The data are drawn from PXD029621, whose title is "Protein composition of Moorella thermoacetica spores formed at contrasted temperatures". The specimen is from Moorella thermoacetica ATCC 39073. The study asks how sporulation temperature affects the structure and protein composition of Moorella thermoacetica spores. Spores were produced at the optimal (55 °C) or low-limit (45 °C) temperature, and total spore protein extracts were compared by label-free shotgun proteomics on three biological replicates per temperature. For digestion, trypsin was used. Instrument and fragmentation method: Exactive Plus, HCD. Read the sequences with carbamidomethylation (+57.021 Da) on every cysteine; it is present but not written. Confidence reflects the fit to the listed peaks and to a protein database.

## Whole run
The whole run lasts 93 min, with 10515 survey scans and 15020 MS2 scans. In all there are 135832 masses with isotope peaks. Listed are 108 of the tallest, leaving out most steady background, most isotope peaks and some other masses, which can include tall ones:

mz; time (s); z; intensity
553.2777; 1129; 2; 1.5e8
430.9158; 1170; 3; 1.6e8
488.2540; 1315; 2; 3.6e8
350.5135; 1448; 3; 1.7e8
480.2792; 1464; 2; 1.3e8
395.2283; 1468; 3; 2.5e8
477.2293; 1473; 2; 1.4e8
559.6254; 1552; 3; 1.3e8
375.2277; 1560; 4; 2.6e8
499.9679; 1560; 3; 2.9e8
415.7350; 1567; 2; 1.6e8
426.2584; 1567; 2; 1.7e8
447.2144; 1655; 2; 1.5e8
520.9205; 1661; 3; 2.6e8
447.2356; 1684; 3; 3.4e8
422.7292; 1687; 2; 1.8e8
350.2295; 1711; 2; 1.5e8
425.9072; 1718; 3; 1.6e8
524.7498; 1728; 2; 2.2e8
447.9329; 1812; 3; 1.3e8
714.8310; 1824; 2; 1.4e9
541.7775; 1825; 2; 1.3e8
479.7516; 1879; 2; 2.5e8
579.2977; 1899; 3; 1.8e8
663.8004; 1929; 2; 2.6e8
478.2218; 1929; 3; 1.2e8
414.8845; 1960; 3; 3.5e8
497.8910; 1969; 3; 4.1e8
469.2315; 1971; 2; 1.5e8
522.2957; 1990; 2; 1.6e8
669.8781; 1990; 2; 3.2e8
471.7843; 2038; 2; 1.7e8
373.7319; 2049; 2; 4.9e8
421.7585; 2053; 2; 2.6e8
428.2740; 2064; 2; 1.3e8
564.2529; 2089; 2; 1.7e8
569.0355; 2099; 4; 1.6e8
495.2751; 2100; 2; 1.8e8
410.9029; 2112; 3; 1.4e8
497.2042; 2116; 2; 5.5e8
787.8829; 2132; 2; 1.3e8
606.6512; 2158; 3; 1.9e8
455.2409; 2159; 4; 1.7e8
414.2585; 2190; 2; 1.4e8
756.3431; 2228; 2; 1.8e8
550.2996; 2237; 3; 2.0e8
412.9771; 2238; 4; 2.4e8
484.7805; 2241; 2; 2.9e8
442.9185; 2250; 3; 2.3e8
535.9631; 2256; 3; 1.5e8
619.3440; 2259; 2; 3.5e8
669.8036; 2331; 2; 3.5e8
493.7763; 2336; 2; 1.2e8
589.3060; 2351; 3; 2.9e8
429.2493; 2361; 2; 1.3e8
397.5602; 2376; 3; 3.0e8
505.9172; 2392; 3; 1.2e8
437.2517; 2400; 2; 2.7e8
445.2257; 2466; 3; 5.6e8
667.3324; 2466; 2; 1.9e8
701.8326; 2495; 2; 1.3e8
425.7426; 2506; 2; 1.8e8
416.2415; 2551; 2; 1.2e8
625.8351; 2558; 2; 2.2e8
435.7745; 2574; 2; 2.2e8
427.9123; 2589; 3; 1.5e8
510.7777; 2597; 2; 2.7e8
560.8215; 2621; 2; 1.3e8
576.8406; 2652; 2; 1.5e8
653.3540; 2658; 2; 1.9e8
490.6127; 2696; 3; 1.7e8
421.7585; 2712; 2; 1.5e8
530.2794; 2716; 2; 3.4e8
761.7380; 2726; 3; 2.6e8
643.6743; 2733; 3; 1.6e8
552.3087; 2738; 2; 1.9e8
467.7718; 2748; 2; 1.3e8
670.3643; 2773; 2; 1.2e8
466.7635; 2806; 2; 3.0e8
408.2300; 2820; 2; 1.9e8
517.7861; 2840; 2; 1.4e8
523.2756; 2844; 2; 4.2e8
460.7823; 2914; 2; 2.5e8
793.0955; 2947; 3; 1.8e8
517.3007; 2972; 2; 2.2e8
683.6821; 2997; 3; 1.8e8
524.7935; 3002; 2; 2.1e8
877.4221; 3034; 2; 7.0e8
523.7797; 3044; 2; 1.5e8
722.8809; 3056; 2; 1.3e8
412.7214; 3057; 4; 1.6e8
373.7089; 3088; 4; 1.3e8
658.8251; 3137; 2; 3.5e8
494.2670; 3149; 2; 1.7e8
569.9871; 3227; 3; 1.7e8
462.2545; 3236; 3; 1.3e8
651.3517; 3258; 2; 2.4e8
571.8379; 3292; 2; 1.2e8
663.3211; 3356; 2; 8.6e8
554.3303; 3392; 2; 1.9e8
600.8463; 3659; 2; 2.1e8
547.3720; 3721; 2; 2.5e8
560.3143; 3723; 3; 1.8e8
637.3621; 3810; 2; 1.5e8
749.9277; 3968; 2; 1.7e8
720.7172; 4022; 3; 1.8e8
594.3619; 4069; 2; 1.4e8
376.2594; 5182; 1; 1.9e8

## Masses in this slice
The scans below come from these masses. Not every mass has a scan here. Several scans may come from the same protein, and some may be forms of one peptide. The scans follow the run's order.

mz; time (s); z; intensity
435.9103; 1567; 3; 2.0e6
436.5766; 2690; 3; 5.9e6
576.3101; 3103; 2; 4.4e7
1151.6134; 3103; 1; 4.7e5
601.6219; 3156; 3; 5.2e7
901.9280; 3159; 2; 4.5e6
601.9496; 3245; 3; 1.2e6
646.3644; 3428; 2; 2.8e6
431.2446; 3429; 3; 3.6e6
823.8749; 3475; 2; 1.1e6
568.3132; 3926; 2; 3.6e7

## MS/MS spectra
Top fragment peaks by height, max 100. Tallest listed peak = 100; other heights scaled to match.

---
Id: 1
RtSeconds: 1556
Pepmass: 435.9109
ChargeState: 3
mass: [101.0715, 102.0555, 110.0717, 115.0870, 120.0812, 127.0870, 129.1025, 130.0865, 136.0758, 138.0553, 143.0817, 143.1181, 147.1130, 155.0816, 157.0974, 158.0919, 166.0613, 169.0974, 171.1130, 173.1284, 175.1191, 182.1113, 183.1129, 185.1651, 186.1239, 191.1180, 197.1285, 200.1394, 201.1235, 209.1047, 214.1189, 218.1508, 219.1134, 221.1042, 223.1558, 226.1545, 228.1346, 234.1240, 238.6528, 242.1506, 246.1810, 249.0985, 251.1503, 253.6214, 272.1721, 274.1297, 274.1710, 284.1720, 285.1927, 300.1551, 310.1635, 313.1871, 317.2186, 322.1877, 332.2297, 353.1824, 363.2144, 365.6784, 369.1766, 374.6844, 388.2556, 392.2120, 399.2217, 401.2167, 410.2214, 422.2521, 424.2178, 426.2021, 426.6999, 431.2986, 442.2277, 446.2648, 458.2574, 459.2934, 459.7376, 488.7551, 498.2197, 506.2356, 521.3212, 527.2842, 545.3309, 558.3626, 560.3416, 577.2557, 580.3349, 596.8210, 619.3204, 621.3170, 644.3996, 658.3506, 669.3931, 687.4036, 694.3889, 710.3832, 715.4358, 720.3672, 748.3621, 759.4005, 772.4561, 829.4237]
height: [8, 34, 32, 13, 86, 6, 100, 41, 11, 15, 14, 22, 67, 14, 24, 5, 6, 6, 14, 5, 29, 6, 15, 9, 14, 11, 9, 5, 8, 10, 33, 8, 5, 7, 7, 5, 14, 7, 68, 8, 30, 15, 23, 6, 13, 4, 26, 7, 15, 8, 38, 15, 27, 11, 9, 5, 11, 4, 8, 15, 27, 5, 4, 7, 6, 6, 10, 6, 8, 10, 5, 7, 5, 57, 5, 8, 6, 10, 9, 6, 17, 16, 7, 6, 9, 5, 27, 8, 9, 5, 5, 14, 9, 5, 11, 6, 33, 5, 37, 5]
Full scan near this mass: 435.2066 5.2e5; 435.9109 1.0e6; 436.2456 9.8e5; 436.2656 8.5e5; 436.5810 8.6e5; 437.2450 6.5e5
Peak identities:
ion	m/z
Imm-F	120.08
y(5)	459.29
y(4)	388.26
y(3)	317.22
y(2)-H2O	171.11
y(7)-NH3	720.37
b(8)-H2O	829.42
Best match: VVDLAAFMAAKGL (0.50)
Protein: Glyceraldehyde-3-phosphate dehydrogenase (Moth_0262, Q2RLU2), if the peptide is right

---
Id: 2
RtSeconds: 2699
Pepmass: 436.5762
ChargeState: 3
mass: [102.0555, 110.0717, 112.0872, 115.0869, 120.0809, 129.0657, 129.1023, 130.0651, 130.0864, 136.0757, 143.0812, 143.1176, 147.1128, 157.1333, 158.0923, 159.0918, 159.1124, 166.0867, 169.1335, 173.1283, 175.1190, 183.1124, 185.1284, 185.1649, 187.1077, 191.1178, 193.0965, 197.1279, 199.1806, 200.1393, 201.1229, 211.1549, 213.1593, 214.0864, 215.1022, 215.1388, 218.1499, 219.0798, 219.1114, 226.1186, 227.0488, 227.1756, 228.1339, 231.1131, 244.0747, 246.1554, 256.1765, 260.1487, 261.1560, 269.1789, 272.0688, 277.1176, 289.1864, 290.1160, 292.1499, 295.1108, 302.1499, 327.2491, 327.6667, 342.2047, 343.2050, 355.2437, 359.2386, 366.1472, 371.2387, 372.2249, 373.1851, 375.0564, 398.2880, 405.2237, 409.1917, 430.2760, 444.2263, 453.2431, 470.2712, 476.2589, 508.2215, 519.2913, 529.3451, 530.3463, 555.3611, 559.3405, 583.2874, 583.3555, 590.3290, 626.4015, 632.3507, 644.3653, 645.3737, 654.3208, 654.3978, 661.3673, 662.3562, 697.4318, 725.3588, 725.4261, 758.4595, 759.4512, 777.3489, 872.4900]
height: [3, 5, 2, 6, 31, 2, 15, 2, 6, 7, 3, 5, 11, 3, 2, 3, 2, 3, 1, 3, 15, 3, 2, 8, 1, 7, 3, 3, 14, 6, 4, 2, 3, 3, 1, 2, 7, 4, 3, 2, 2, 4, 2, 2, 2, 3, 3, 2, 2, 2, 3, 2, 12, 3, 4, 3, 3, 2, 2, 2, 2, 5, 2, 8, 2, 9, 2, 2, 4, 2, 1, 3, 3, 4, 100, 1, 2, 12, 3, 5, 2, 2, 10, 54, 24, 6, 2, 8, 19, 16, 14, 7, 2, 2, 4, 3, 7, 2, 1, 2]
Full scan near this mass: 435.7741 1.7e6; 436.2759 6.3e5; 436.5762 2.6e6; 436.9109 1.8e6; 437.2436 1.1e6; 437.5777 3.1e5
Peak identities:
ion	m/z
b(4)	470.27
b(5)	583.36
b(2)-NH3++	120.08
y(6)-CH4SO	590.33
y(6)	654.32
y(1)-H2O	129.10
b(6)	654.40
y(5)-CH4SO	519.29
y(3)	289.19
y(1)	147.11
y(5)	583.29
y(4)-CH4SO	372.22
int AFM(ox)	366.15
y(2)	218.15
y(7)-CH4SO	661.37
int AF-CO	191.12
y(2)-H2O	200.14
a(6)	626.40
int AA-CO	115.09
y(1)-NH3	130.09
b(3)	355.24
y(5)++	292.15
b(4)-NH3	453.24
y(2)-NH3	201.12
int M(ox)A	219.08
y(7)	725.36
b(2)	256.18
int AA	143.08
b(7)	725.43
int LA-CO	157.13
int FM(ox)	295.11
int AF	219.11
int M(ox)AA	290.12
Imm-R-NH3	112.09
a(7)	697.43
a(3)	327.25
a(5)	555.36
int LA	185.13
y(6)++	327.67
b(8)	872.49
y(5)-CH4SO++	260.15
int VD-CO	187.11
int VD	215.10
Best match: RVVDLAAFM(ox)AAK (0.99)
Protein: Glyceraldehyde-3-phosphate dehydrogenase (Moth_0262, Q2RLU2)

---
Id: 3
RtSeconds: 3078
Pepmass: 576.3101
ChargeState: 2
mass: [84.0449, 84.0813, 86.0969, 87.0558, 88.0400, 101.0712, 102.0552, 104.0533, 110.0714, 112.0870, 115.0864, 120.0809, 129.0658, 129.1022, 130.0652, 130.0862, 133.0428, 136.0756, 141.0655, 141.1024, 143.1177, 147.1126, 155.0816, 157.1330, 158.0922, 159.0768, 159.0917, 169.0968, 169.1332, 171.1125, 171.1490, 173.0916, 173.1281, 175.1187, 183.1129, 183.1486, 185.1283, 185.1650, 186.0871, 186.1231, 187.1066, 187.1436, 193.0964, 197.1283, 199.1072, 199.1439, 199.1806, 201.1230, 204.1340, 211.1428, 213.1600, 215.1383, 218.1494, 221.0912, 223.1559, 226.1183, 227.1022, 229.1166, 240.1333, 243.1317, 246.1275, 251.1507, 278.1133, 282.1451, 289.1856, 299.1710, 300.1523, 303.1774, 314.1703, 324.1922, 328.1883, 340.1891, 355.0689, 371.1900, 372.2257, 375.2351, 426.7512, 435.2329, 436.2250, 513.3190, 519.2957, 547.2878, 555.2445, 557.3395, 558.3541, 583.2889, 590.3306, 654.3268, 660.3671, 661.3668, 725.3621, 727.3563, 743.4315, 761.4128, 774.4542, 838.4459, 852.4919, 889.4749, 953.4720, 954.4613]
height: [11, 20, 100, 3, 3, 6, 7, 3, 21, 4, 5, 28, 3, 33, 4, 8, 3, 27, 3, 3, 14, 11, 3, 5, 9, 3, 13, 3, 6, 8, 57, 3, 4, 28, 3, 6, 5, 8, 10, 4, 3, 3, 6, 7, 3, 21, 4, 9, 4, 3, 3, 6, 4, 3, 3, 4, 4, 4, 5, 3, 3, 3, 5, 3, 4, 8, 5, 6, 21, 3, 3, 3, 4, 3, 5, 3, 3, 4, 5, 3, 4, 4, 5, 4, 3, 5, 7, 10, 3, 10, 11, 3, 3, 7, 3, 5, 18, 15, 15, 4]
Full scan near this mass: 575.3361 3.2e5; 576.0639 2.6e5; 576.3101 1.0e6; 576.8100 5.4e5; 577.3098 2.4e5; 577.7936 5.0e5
Compared with scan 2, this peptide measures about 156.10 Da lighter. The peaks in common include that scan's y(1), y(2), y(3), y(5), y(6) and y(7). Moved by the same mass: that scan's b(3) to 199.14 (b(2) here), b(4) to 314.17 (b(3) here).
Peak identities:
ion	m/z
Imm-L/I	86.10
a(2)	171.15
y(1)-H2O	129.10
Imm-F	120.08
b(2)	199.14
b(3)	314.17
Imm-K-NH3	84.08
y(9)	953.47
y(9)-CH4SO	889.47
y(1)	147.11
y(7)	725.36
y(7)-CH4SO	661.37
y(6)	654.33
y(2)-NH3	201.12
y(1)-NH3	130.09
y(6)-CH4SO	590.33
y(4)	436.23
y(5)	583.29
int DLA	300.15
y(8)	838.45
y(4)-CH4SO	372.23
y(3)	289.19
y(2)	218.15
int VDL	328.19
y(8)-CH4SO	774.45
int DLAA	371.19
Imm-M	104.05
Imm-D	88.04
Best match: VVDLAAFM(ox)AAK (0.99)
Protein: Glyceraldehyde-3-phosphate dehydrogenase (Moth_0262, Q2RLU2)

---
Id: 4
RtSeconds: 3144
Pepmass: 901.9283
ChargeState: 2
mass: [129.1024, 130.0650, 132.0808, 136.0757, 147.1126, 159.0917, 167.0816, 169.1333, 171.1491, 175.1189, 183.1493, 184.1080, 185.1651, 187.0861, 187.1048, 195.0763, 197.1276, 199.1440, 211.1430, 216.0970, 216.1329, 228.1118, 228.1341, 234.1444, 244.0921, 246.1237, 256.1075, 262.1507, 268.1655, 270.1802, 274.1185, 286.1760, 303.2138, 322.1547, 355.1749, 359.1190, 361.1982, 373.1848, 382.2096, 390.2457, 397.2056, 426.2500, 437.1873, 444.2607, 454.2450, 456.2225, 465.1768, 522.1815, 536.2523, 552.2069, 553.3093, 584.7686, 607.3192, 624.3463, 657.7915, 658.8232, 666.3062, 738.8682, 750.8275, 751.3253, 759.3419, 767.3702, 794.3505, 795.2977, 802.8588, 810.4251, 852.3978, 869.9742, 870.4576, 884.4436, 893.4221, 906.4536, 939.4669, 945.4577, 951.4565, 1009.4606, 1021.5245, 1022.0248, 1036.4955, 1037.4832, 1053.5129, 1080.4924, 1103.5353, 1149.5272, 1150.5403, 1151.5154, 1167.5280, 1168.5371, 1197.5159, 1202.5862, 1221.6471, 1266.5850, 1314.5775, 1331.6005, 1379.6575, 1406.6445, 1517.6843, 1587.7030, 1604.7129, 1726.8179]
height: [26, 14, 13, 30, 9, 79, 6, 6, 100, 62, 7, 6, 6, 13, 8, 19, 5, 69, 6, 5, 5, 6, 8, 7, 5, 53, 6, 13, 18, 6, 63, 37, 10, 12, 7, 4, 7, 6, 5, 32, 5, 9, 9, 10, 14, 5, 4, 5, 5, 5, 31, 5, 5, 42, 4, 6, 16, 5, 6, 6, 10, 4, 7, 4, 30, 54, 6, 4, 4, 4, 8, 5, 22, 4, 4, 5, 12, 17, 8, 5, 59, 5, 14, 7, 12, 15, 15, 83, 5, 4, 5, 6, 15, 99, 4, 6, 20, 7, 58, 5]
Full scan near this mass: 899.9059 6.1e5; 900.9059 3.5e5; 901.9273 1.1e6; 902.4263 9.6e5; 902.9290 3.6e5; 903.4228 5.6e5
Peak identities:
ion	m/z
a(2)	171.15
y(10)	1331.60
y(9)	1168.54
Imm-W	159.09
b(2)	199.14
int SW	274.12
y(1)	175.12
y(8)	1053.51
y(12)	1604.71
y(6)	810.43
int SW-CO	246.12
y(5)	624.35
b(3)	286.18
y(3)	390.25
y(4)	553.31
Imm-Y	136.08
y(12)++	802.86
y(7)	939.47
y(11)	1517.68
b(3)-H2O	268.17
y(10)++	666.31
y(10)-NH3	1314.58
y(9)-NH3	1151.52
b(4)-H2O	454.25
y(11)++	759.34
y(2)	303.21
prec-NH3++	893.42
int VSW-H2O	355.17
y(12)-NH3++	794.35
y(13)++	852.40
y(11)-NH3++ M+1	751.33
y(11)-NH3++	750.83
int VSW	373.18
int SW-H2O	256.11
int SWYD	552.21
int VSWY	536.25
y(9)++	584.77
int YDNE	522.18
int SK	216.13
y(5)-NH3	607.32
int NE-CO	216.10
int NE	244.09
int DNE	359.12
int WYD	465.18
y(10)-NH3++	657.79
Best match: VVSWYDNEWAYSKR (0.99)
Protein: Glyceraldehyde-3-phosphate dehydrogenase (Moth_0262, Q2RLU2)

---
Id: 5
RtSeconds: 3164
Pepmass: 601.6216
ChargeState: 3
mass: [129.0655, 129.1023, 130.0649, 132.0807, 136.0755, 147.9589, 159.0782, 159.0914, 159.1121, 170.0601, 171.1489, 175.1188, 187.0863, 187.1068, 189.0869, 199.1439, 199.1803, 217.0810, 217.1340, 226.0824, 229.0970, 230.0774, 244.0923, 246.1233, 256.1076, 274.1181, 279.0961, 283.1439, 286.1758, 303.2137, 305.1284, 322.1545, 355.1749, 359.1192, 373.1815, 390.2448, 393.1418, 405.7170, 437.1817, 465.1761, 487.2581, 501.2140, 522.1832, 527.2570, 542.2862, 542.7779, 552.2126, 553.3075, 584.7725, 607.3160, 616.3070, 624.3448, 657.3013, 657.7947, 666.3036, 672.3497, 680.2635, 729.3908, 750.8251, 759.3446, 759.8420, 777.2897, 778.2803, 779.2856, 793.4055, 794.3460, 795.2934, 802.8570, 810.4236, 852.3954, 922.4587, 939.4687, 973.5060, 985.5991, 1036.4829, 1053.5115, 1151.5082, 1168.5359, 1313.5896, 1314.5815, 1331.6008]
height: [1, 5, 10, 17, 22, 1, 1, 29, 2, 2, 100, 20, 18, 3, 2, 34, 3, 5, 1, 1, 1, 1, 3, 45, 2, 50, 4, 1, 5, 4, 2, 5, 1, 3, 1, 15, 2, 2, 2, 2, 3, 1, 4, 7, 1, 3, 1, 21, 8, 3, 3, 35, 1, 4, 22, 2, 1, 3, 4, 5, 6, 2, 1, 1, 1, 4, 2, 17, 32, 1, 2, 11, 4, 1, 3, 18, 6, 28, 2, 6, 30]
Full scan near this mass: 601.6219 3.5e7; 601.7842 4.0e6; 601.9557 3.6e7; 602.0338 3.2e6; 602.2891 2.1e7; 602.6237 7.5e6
The same neutral mass as scan 4, in a different charge state and at about the same time. Recurring here: scan 4's y(8), y(9), y(9)++, y(10), y(10)++, y(11)++, y(12)++ and y(13)++.
Peak identities:
ion	m/z
a(2)	171.15
int SW	274.12
int SW-CO	246.12
y(5)	624.34
b(2)	199.14
y(6)	810.42
y(10)	1331.60
Imm-W	159.09
y(9)	1168.54
y(10)++	666.30
Imm-Y	136.08
y(4)	553.31
y(1)	175.12
y(8)	1053.51
y(12)++	802.86
y(3)	390.24
y(7)	939.47
y(9)++	584.77
y(8)++	527.26
y(10)-NH3	1314.58
y(9)-NH3	1151.51
y(11)++ M+1	759.84
y(11)++	759.34
b(3)	286.18
y(11)-NH3++	750.83
int YD	279.10
int YDNE	522.18
y(12)-NH3++	794.35
y(2)	303.21
y(10)-NH3++	657.79
int DNE	359.12
int VS	187.11
y(8)-NH3	1036.48
y(5)-NH3	607.32
int NE	244.09
int WYD	465.18
int SW-H2O	256.11
int YDN	393.14
y(10)-H2O	1313.59
int SWY	437.18
y(6)++	405.72
int VS-CO	159.11
int DN	230.08
int NE-H2O	226.08
y(6)-NH3	793.41
y(13)++	852.40
int SWYD	552.21
y(10)-H2O++	657.30
Best match: VVSWYDNEWAYSKR (0.99)
Protein: Glyceraldehyde-3-phosphate dehydrogenase (Moth_0262, Q2RLU2)

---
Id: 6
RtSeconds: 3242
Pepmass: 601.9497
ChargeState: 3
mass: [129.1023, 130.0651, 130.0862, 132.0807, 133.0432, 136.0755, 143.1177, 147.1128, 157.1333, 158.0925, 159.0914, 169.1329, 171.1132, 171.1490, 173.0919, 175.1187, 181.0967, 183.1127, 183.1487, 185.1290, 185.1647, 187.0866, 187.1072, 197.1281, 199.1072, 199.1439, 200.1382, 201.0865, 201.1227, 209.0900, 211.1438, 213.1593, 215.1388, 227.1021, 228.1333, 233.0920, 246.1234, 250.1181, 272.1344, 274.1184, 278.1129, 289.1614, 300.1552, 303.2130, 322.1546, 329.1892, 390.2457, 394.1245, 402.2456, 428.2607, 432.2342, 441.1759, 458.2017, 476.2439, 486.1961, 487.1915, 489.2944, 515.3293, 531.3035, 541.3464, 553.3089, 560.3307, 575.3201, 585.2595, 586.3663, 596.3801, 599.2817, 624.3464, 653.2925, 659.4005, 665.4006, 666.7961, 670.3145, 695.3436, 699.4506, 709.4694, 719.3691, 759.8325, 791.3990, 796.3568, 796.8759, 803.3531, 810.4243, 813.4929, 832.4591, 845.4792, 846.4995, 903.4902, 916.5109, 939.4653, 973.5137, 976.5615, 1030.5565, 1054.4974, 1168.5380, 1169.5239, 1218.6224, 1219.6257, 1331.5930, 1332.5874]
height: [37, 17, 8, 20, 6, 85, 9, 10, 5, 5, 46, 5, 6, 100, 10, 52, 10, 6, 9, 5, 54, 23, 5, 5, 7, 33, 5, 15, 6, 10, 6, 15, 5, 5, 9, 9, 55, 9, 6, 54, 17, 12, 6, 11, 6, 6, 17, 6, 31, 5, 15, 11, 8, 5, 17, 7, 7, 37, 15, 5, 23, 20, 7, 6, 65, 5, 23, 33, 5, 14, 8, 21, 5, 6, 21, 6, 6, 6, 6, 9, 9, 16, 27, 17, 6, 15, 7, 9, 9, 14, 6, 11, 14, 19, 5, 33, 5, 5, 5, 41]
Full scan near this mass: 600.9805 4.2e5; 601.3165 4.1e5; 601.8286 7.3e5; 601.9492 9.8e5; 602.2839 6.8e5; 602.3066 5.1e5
Relative to scan 5, this peptide measures about 0.98 Da heavier. Shared peaks include scan 5's b(2), y(1), y(2), y(3), y(4), y(5), y(6) and y(7). Moved by the same mass, divided by the ion's charge: scan 5's y(8) to 1054.50, y(9) to 1169.52, y(9)++ to 585.26, y(10) to 1332.59, y(10)++ to 666.80.
Peak identities:
ion	m/z
a(2)	171.15
Imm-Y	136.08
y(1)	175.12
Imm-W	159.09
y(10)	1332.59
b(2)	199.14
y(5)	624.35
y(9)	1169.52
y(6)	810.42
y(4)	553.31
y(10)++	666.80
y(8)	1054.50
y(3)	390.25
y(12)++	803.35
y(7)	939.47
y(2)	303.21
y(9)++	585.26
y(11)++	759.83
int YDN(deam)	394.12
y(1)-NH3	158.09
Best match: VVSWYDN(deam)EWAYSKR (0.99)
Protein: Glyceraldehyde-3-phosphate dehydrogenase (Moth_0262, Q2RLU2)

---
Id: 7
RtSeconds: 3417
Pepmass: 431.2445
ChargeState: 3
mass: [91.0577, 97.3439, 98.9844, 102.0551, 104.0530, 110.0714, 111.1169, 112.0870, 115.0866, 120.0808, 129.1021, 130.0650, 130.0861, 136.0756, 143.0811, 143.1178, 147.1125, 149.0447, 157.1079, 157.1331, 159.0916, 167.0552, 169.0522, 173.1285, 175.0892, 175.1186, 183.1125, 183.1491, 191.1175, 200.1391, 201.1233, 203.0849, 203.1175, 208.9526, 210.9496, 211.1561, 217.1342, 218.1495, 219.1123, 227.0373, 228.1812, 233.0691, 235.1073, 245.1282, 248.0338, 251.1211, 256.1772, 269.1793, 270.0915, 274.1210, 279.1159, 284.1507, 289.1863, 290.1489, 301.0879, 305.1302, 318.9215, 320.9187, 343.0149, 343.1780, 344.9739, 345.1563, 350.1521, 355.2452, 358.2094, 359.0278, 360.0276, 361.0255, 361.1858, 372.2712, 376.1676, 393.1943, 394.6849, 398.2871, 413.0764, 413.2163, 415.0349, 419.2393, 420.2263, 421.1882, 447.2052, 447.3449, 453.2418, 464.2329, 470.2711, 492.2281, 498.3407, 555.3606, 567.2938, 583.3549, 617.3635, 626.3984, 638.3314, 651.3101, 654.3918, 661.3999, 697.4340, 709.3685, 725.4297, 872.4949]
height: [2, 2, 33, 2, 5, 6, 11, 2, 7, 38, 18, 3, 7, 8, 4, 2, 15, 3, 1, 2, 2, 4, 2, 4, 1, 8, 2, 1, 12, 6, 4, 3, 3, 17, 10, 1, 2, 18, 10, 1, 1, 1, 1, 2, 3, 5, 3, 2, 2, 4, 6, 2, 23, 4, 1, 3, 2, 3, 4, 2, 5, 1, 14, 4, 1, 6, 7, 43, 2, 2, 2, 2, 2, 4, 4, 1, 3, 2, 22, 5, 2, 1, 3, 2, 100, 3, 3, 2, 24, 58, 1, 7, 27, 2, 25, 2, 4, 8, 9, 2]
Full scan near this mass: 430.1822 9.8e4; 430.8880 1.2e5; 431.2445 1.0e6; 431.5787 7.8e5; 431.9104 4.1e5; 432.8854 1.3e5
Compared with scan 2, the neutral mass is about 16.00 Da lighter. The peaks in common include that scan's b(4), b(5), b(6), b(7), b(8), y(1), y(2) and y(3). Moved by the same mass, divided by the ion's charge: scan 2's y(5) to 567.29, y(5)++ to 284.15, y(6) to 638.33, y(7) to 709.37.
Peak identities:
ion	m/z
b(4)	470.27
b(5)	583.35
b(2)-NH3++	120.08
y(6)	638.33
b(6)	654.39
y(5)	567.29
y(3)	289.19
y(4)	420.23
y(2)	218.15
y(1)-H2O	129.10
y(1)	147.11
int AFM	350.15
int AF-CO	191.12
int AF	219.11
b(7)	725.43
y(7)	709.37
y(1)-NH3	130.09
a(6)	626.40
int AA-CO	115.09
int FM	279.12
y(2)-H2O	200.14
int AAFM	421.19
int FM-CO	251.12
Imm-M	104.05
b(3)	355.25
a(7)	697.43
int AAF	290.15
int AA	143.08
int MAA	274.12
y(2)-NH3	201.12
int MA	203.08
b(4)-NH3	453.24
b(2)	256.18
y(5)++	284.15
a(5)	555.36
Imm-R-NH3	112.09
b(8)	872.49
a(2)	228.18
int MA-CO	175.09
Best match: RVVDLAAFMAAK (0.99)
Protein: Glyceraldehyde-3-phosphate dehydrogenase (Moth_0262, Q2RLU2)

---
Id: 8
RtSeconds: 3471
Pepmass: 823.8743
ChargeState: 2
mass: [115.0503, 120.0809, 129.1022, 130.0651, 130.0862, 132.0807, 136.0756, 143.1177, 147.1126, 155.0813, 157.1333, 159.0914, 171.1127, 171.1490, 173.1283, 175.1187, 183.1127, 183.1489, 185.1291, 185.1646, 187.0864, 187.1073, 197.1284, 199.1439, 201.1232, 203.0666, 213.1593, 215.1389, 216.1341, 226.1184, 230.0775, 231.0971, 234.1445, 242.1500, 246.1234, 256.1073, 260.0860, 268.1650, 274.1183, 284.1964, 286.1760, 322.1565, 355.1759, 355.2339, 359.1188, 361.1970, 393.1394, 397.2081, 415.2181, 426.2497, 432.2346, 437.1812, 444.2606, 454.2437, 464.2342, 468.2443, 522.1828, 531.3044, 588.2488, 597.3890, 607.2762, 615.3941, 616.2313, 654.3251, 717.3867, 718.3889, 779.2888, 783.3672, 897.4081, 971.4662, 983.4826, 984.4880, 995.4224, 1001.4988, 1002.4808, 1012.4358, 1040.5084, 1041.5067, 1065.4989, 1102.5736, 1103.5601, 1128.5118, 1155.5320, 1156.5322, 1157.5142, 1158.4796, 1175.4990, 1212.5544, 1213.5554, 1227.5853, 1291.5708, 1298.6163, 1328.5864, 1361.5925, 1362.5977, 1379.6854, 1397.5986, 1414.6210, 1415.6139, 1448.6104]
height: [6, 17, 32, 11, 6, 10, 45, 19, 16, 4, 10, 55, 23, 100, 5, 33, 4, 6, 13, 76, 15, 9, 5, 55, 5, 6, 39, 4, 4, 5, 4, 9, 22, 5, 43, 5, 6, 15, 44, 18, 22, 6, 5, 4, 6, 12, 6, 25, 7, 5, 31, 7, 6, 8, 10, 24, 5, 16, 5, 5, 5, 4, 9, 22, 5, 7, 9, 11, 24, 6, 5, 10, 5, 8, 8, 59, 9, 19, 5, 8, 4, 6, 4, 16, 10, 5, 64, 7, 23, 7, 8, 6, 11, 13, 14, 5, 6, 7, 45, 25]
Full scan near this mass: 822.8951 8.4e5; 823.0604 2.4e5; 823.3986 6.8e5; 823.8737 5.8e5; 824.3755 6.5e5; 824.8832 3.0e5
Relative to scan 4, the neutral mass is about 156.11 Da lighter. Shared peaks include that scan's b(2) and b(3). Moved by the same mass: scan 4's y(3) to 234.14 (y(2) here), y(4) to 397.21 (y(3) here), y(5) to 468.24 (y(4) here), y(6) to 654.33 (y(5) here), y(7) to 783.37 (y(6) here).
Peak identities:
ion	m/z
a(2)	171.15
y(9)	1175.50
y(8)	1012.44
Imm-W	159.09
b(2)	199.14
Imm-Y	136.08
int SW	274.12
int SW-CO	246.12
y(1)-H2O	129.10
y(11)	1448.61
y(3)	397.21
y(4)	468.24
y(7)	897.41
y(5)	654.33
y(2)	234.14
b(3)	286.18
y(1)	147.11
b(3)-H2O	268.17
y(6)	783.37
int VS	187.11
b(4)-H2O	454.24
int SWY	437.18
y(1)-NH3	130.09
int DNE	359.12
int YDN	393.14
y(9)++	588.25
y(9)-NH3	1158.48
int SW-H2O	256.11
int YDNE	522.18
int DN	230.08
y(2)-H2O	216.13
Best match: VVSWYDNEWAYSK (0.99)
Protein: Glyceraldehyde-3-phosphate dehydrogenase (Moth_0262, Q2RLU2)

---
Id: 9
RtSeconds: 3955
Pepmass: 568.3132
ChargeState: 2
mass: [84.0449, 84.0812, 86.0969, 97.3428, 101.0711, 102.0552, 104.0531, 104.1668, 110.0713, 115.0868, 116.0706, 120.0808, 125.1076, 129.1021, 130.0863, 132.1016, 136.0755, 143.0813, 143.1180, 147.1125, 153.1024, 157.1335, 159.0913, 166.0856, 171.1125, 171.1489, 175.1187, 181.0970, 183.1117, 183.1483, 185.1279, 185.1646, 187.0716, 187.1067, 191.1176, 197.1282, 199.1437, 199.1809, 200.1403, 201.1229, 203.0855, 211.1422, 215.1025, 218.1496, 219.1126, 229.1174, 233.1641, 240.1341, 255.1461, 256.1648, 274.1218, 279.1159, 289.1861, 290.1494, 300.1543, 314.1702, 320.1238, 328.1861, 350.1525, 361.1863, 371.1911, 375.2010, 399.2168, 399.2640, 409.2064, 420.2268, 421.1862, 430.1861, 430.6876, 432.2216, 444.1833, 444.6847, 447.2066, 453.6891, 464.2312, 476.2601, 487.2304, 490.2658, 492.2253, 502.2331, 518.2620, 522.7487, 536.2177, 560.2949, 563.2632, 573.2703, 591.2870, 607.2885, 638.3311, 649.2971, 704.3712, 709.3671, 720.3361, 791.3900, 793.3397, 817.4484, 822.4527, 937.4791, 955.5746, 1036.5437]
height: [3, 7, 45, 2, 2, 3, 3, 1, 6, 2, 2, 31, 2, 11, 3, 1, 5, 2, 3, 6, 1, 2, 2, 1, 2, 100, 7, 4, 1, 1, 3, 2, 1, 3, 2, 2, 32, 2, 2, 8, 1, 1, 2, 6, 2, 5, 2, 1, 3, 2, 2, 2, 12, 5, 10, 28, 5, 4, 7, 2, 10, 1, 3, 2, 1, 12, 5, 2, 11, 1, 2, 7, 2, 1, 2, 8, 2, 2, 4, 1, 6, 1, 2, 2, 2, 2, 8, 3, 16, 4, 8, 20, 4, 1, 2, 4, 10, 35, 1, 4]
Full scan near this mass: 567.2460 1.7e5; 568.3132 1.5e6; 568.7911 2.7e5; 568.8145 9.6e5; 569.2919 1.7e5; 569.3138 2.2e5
Compared with scan 3, this peptide measures about 15.99 Da lighter. The peaks in common include scan 3's b(2), b(3), y(1), y(2) and y(3). Shifted by that mass: scan 3's y(4) to 420.23, y(6) to 638.33, y(7) to 709.37, y(8) to 822.45, y(9) to 937.48.
Peak identities:
ion	m/z
a(2)	171.15
Imm-L/I	86.10
y(9)	937.48
b(2)	199.14
Imm-F	120.08
b(3)	314.17
y(7)	709.37
y(6)	638.33
y(3)	289.19
y(4)	420.23
y(1)-H2O	129.10
y(8)	822.45
int DLAA	371.19
int DLA	300.15
y(2)-NH3	201.12
Imm-K-NH3	84.08
int AFM	350.15
y(1)	147.11
y(2)	218.15
int DL	229.12
int AAFM	421.19
int AAF	290.15
y(10)	1036.54
int VDL	328.19
int VD-CO	187.11
y(1)-NH3	130.09
int LA	185.13
Imm-M	104.05
int LA-CO	157.13
int VD	215.10
int FM	279.12
int AF	219.11
int MAA	274.12
int AF-CO	191.12
y(2)-H2O	200.14
int AA	143.08
int AA-CO	115.09
int LAA	256.16
int MA	203.09
Best match: VVDLAAFMAAK (0.99)
Protein: Glyceraldehyde-3-phosphate dehydrogenase (Moth_0262, Q2RLU2)
Likely also present: DGFLLDGFPR [z=2] - y(1) 175.12, b(3) 320.12, y(4) 476.26, y(5) 591.29, y(6) 704.37

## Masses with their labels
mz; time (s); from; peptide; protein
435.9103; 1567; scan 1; VVDLAAFMAAKGL (uncertain); Glyceraldehyde-3-phosphate dehydrogenase (Q2RLU2), if the peptide is right
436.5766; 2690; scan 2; RVVDLAAFM(ox)AAK; Glyceraldehyde-3-phosphate dehydrogenase (Q2RLU2)
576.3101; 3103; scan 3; VVDLAAFM(ox)AAK; Glyceraldehyde-3-phosphate dehydrogenase (Q2RLU2)
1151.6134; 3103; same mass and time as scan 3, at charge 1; VVDLAAFM(ox)AAK; Glyceraldehyde-3-phosphate dehydrogenase (Q2RLU2)
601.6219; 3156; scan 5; VVSWYDNEWAYSKR; Glyceraldehyde-3-phosphate dehydrogenase (Q2RLU2)
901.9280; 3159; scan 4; VVSWYDNEWAYSKR; Glyceraldehyde-3-phosphate dehydrogenase (Q2RLU2)
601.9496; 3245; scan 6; VVSWYDN(deam)EWAYSKR; Glyceraldehyde-3-phosphate dehydrogenase (Q2RLU2)
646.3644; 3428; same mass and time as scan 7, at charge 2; RVVDLAAFMAAK; Glyceraldehyde-3-phosphate dehydrogenase (Q2RLU2)
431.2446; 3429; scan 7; RVVDLAAFMAAK; Glyceraldehyde-3-phosphate dehydrogenase (Q2RLU2)
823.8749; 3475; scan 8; VVSWYDNEWAYSK; Glyceraldehyde-3-phosphate dehydrogenase (Q2RLU2)
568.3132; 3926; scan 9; VVDLAAFMAAK; Glyceraldehyde-3-phosphate dehydrogenase (Q2RLU2)

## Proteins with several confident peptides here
- Scans 2, 3, 4, 5, 6, 7, 8 and 9: 4 peptides of Glyceraldehyde-3-phosphate dehydrogenase (Moth_0262, Q2RLU2). These scans cover residues 309-333 of its 335 residues. Scan 1 may belong here too.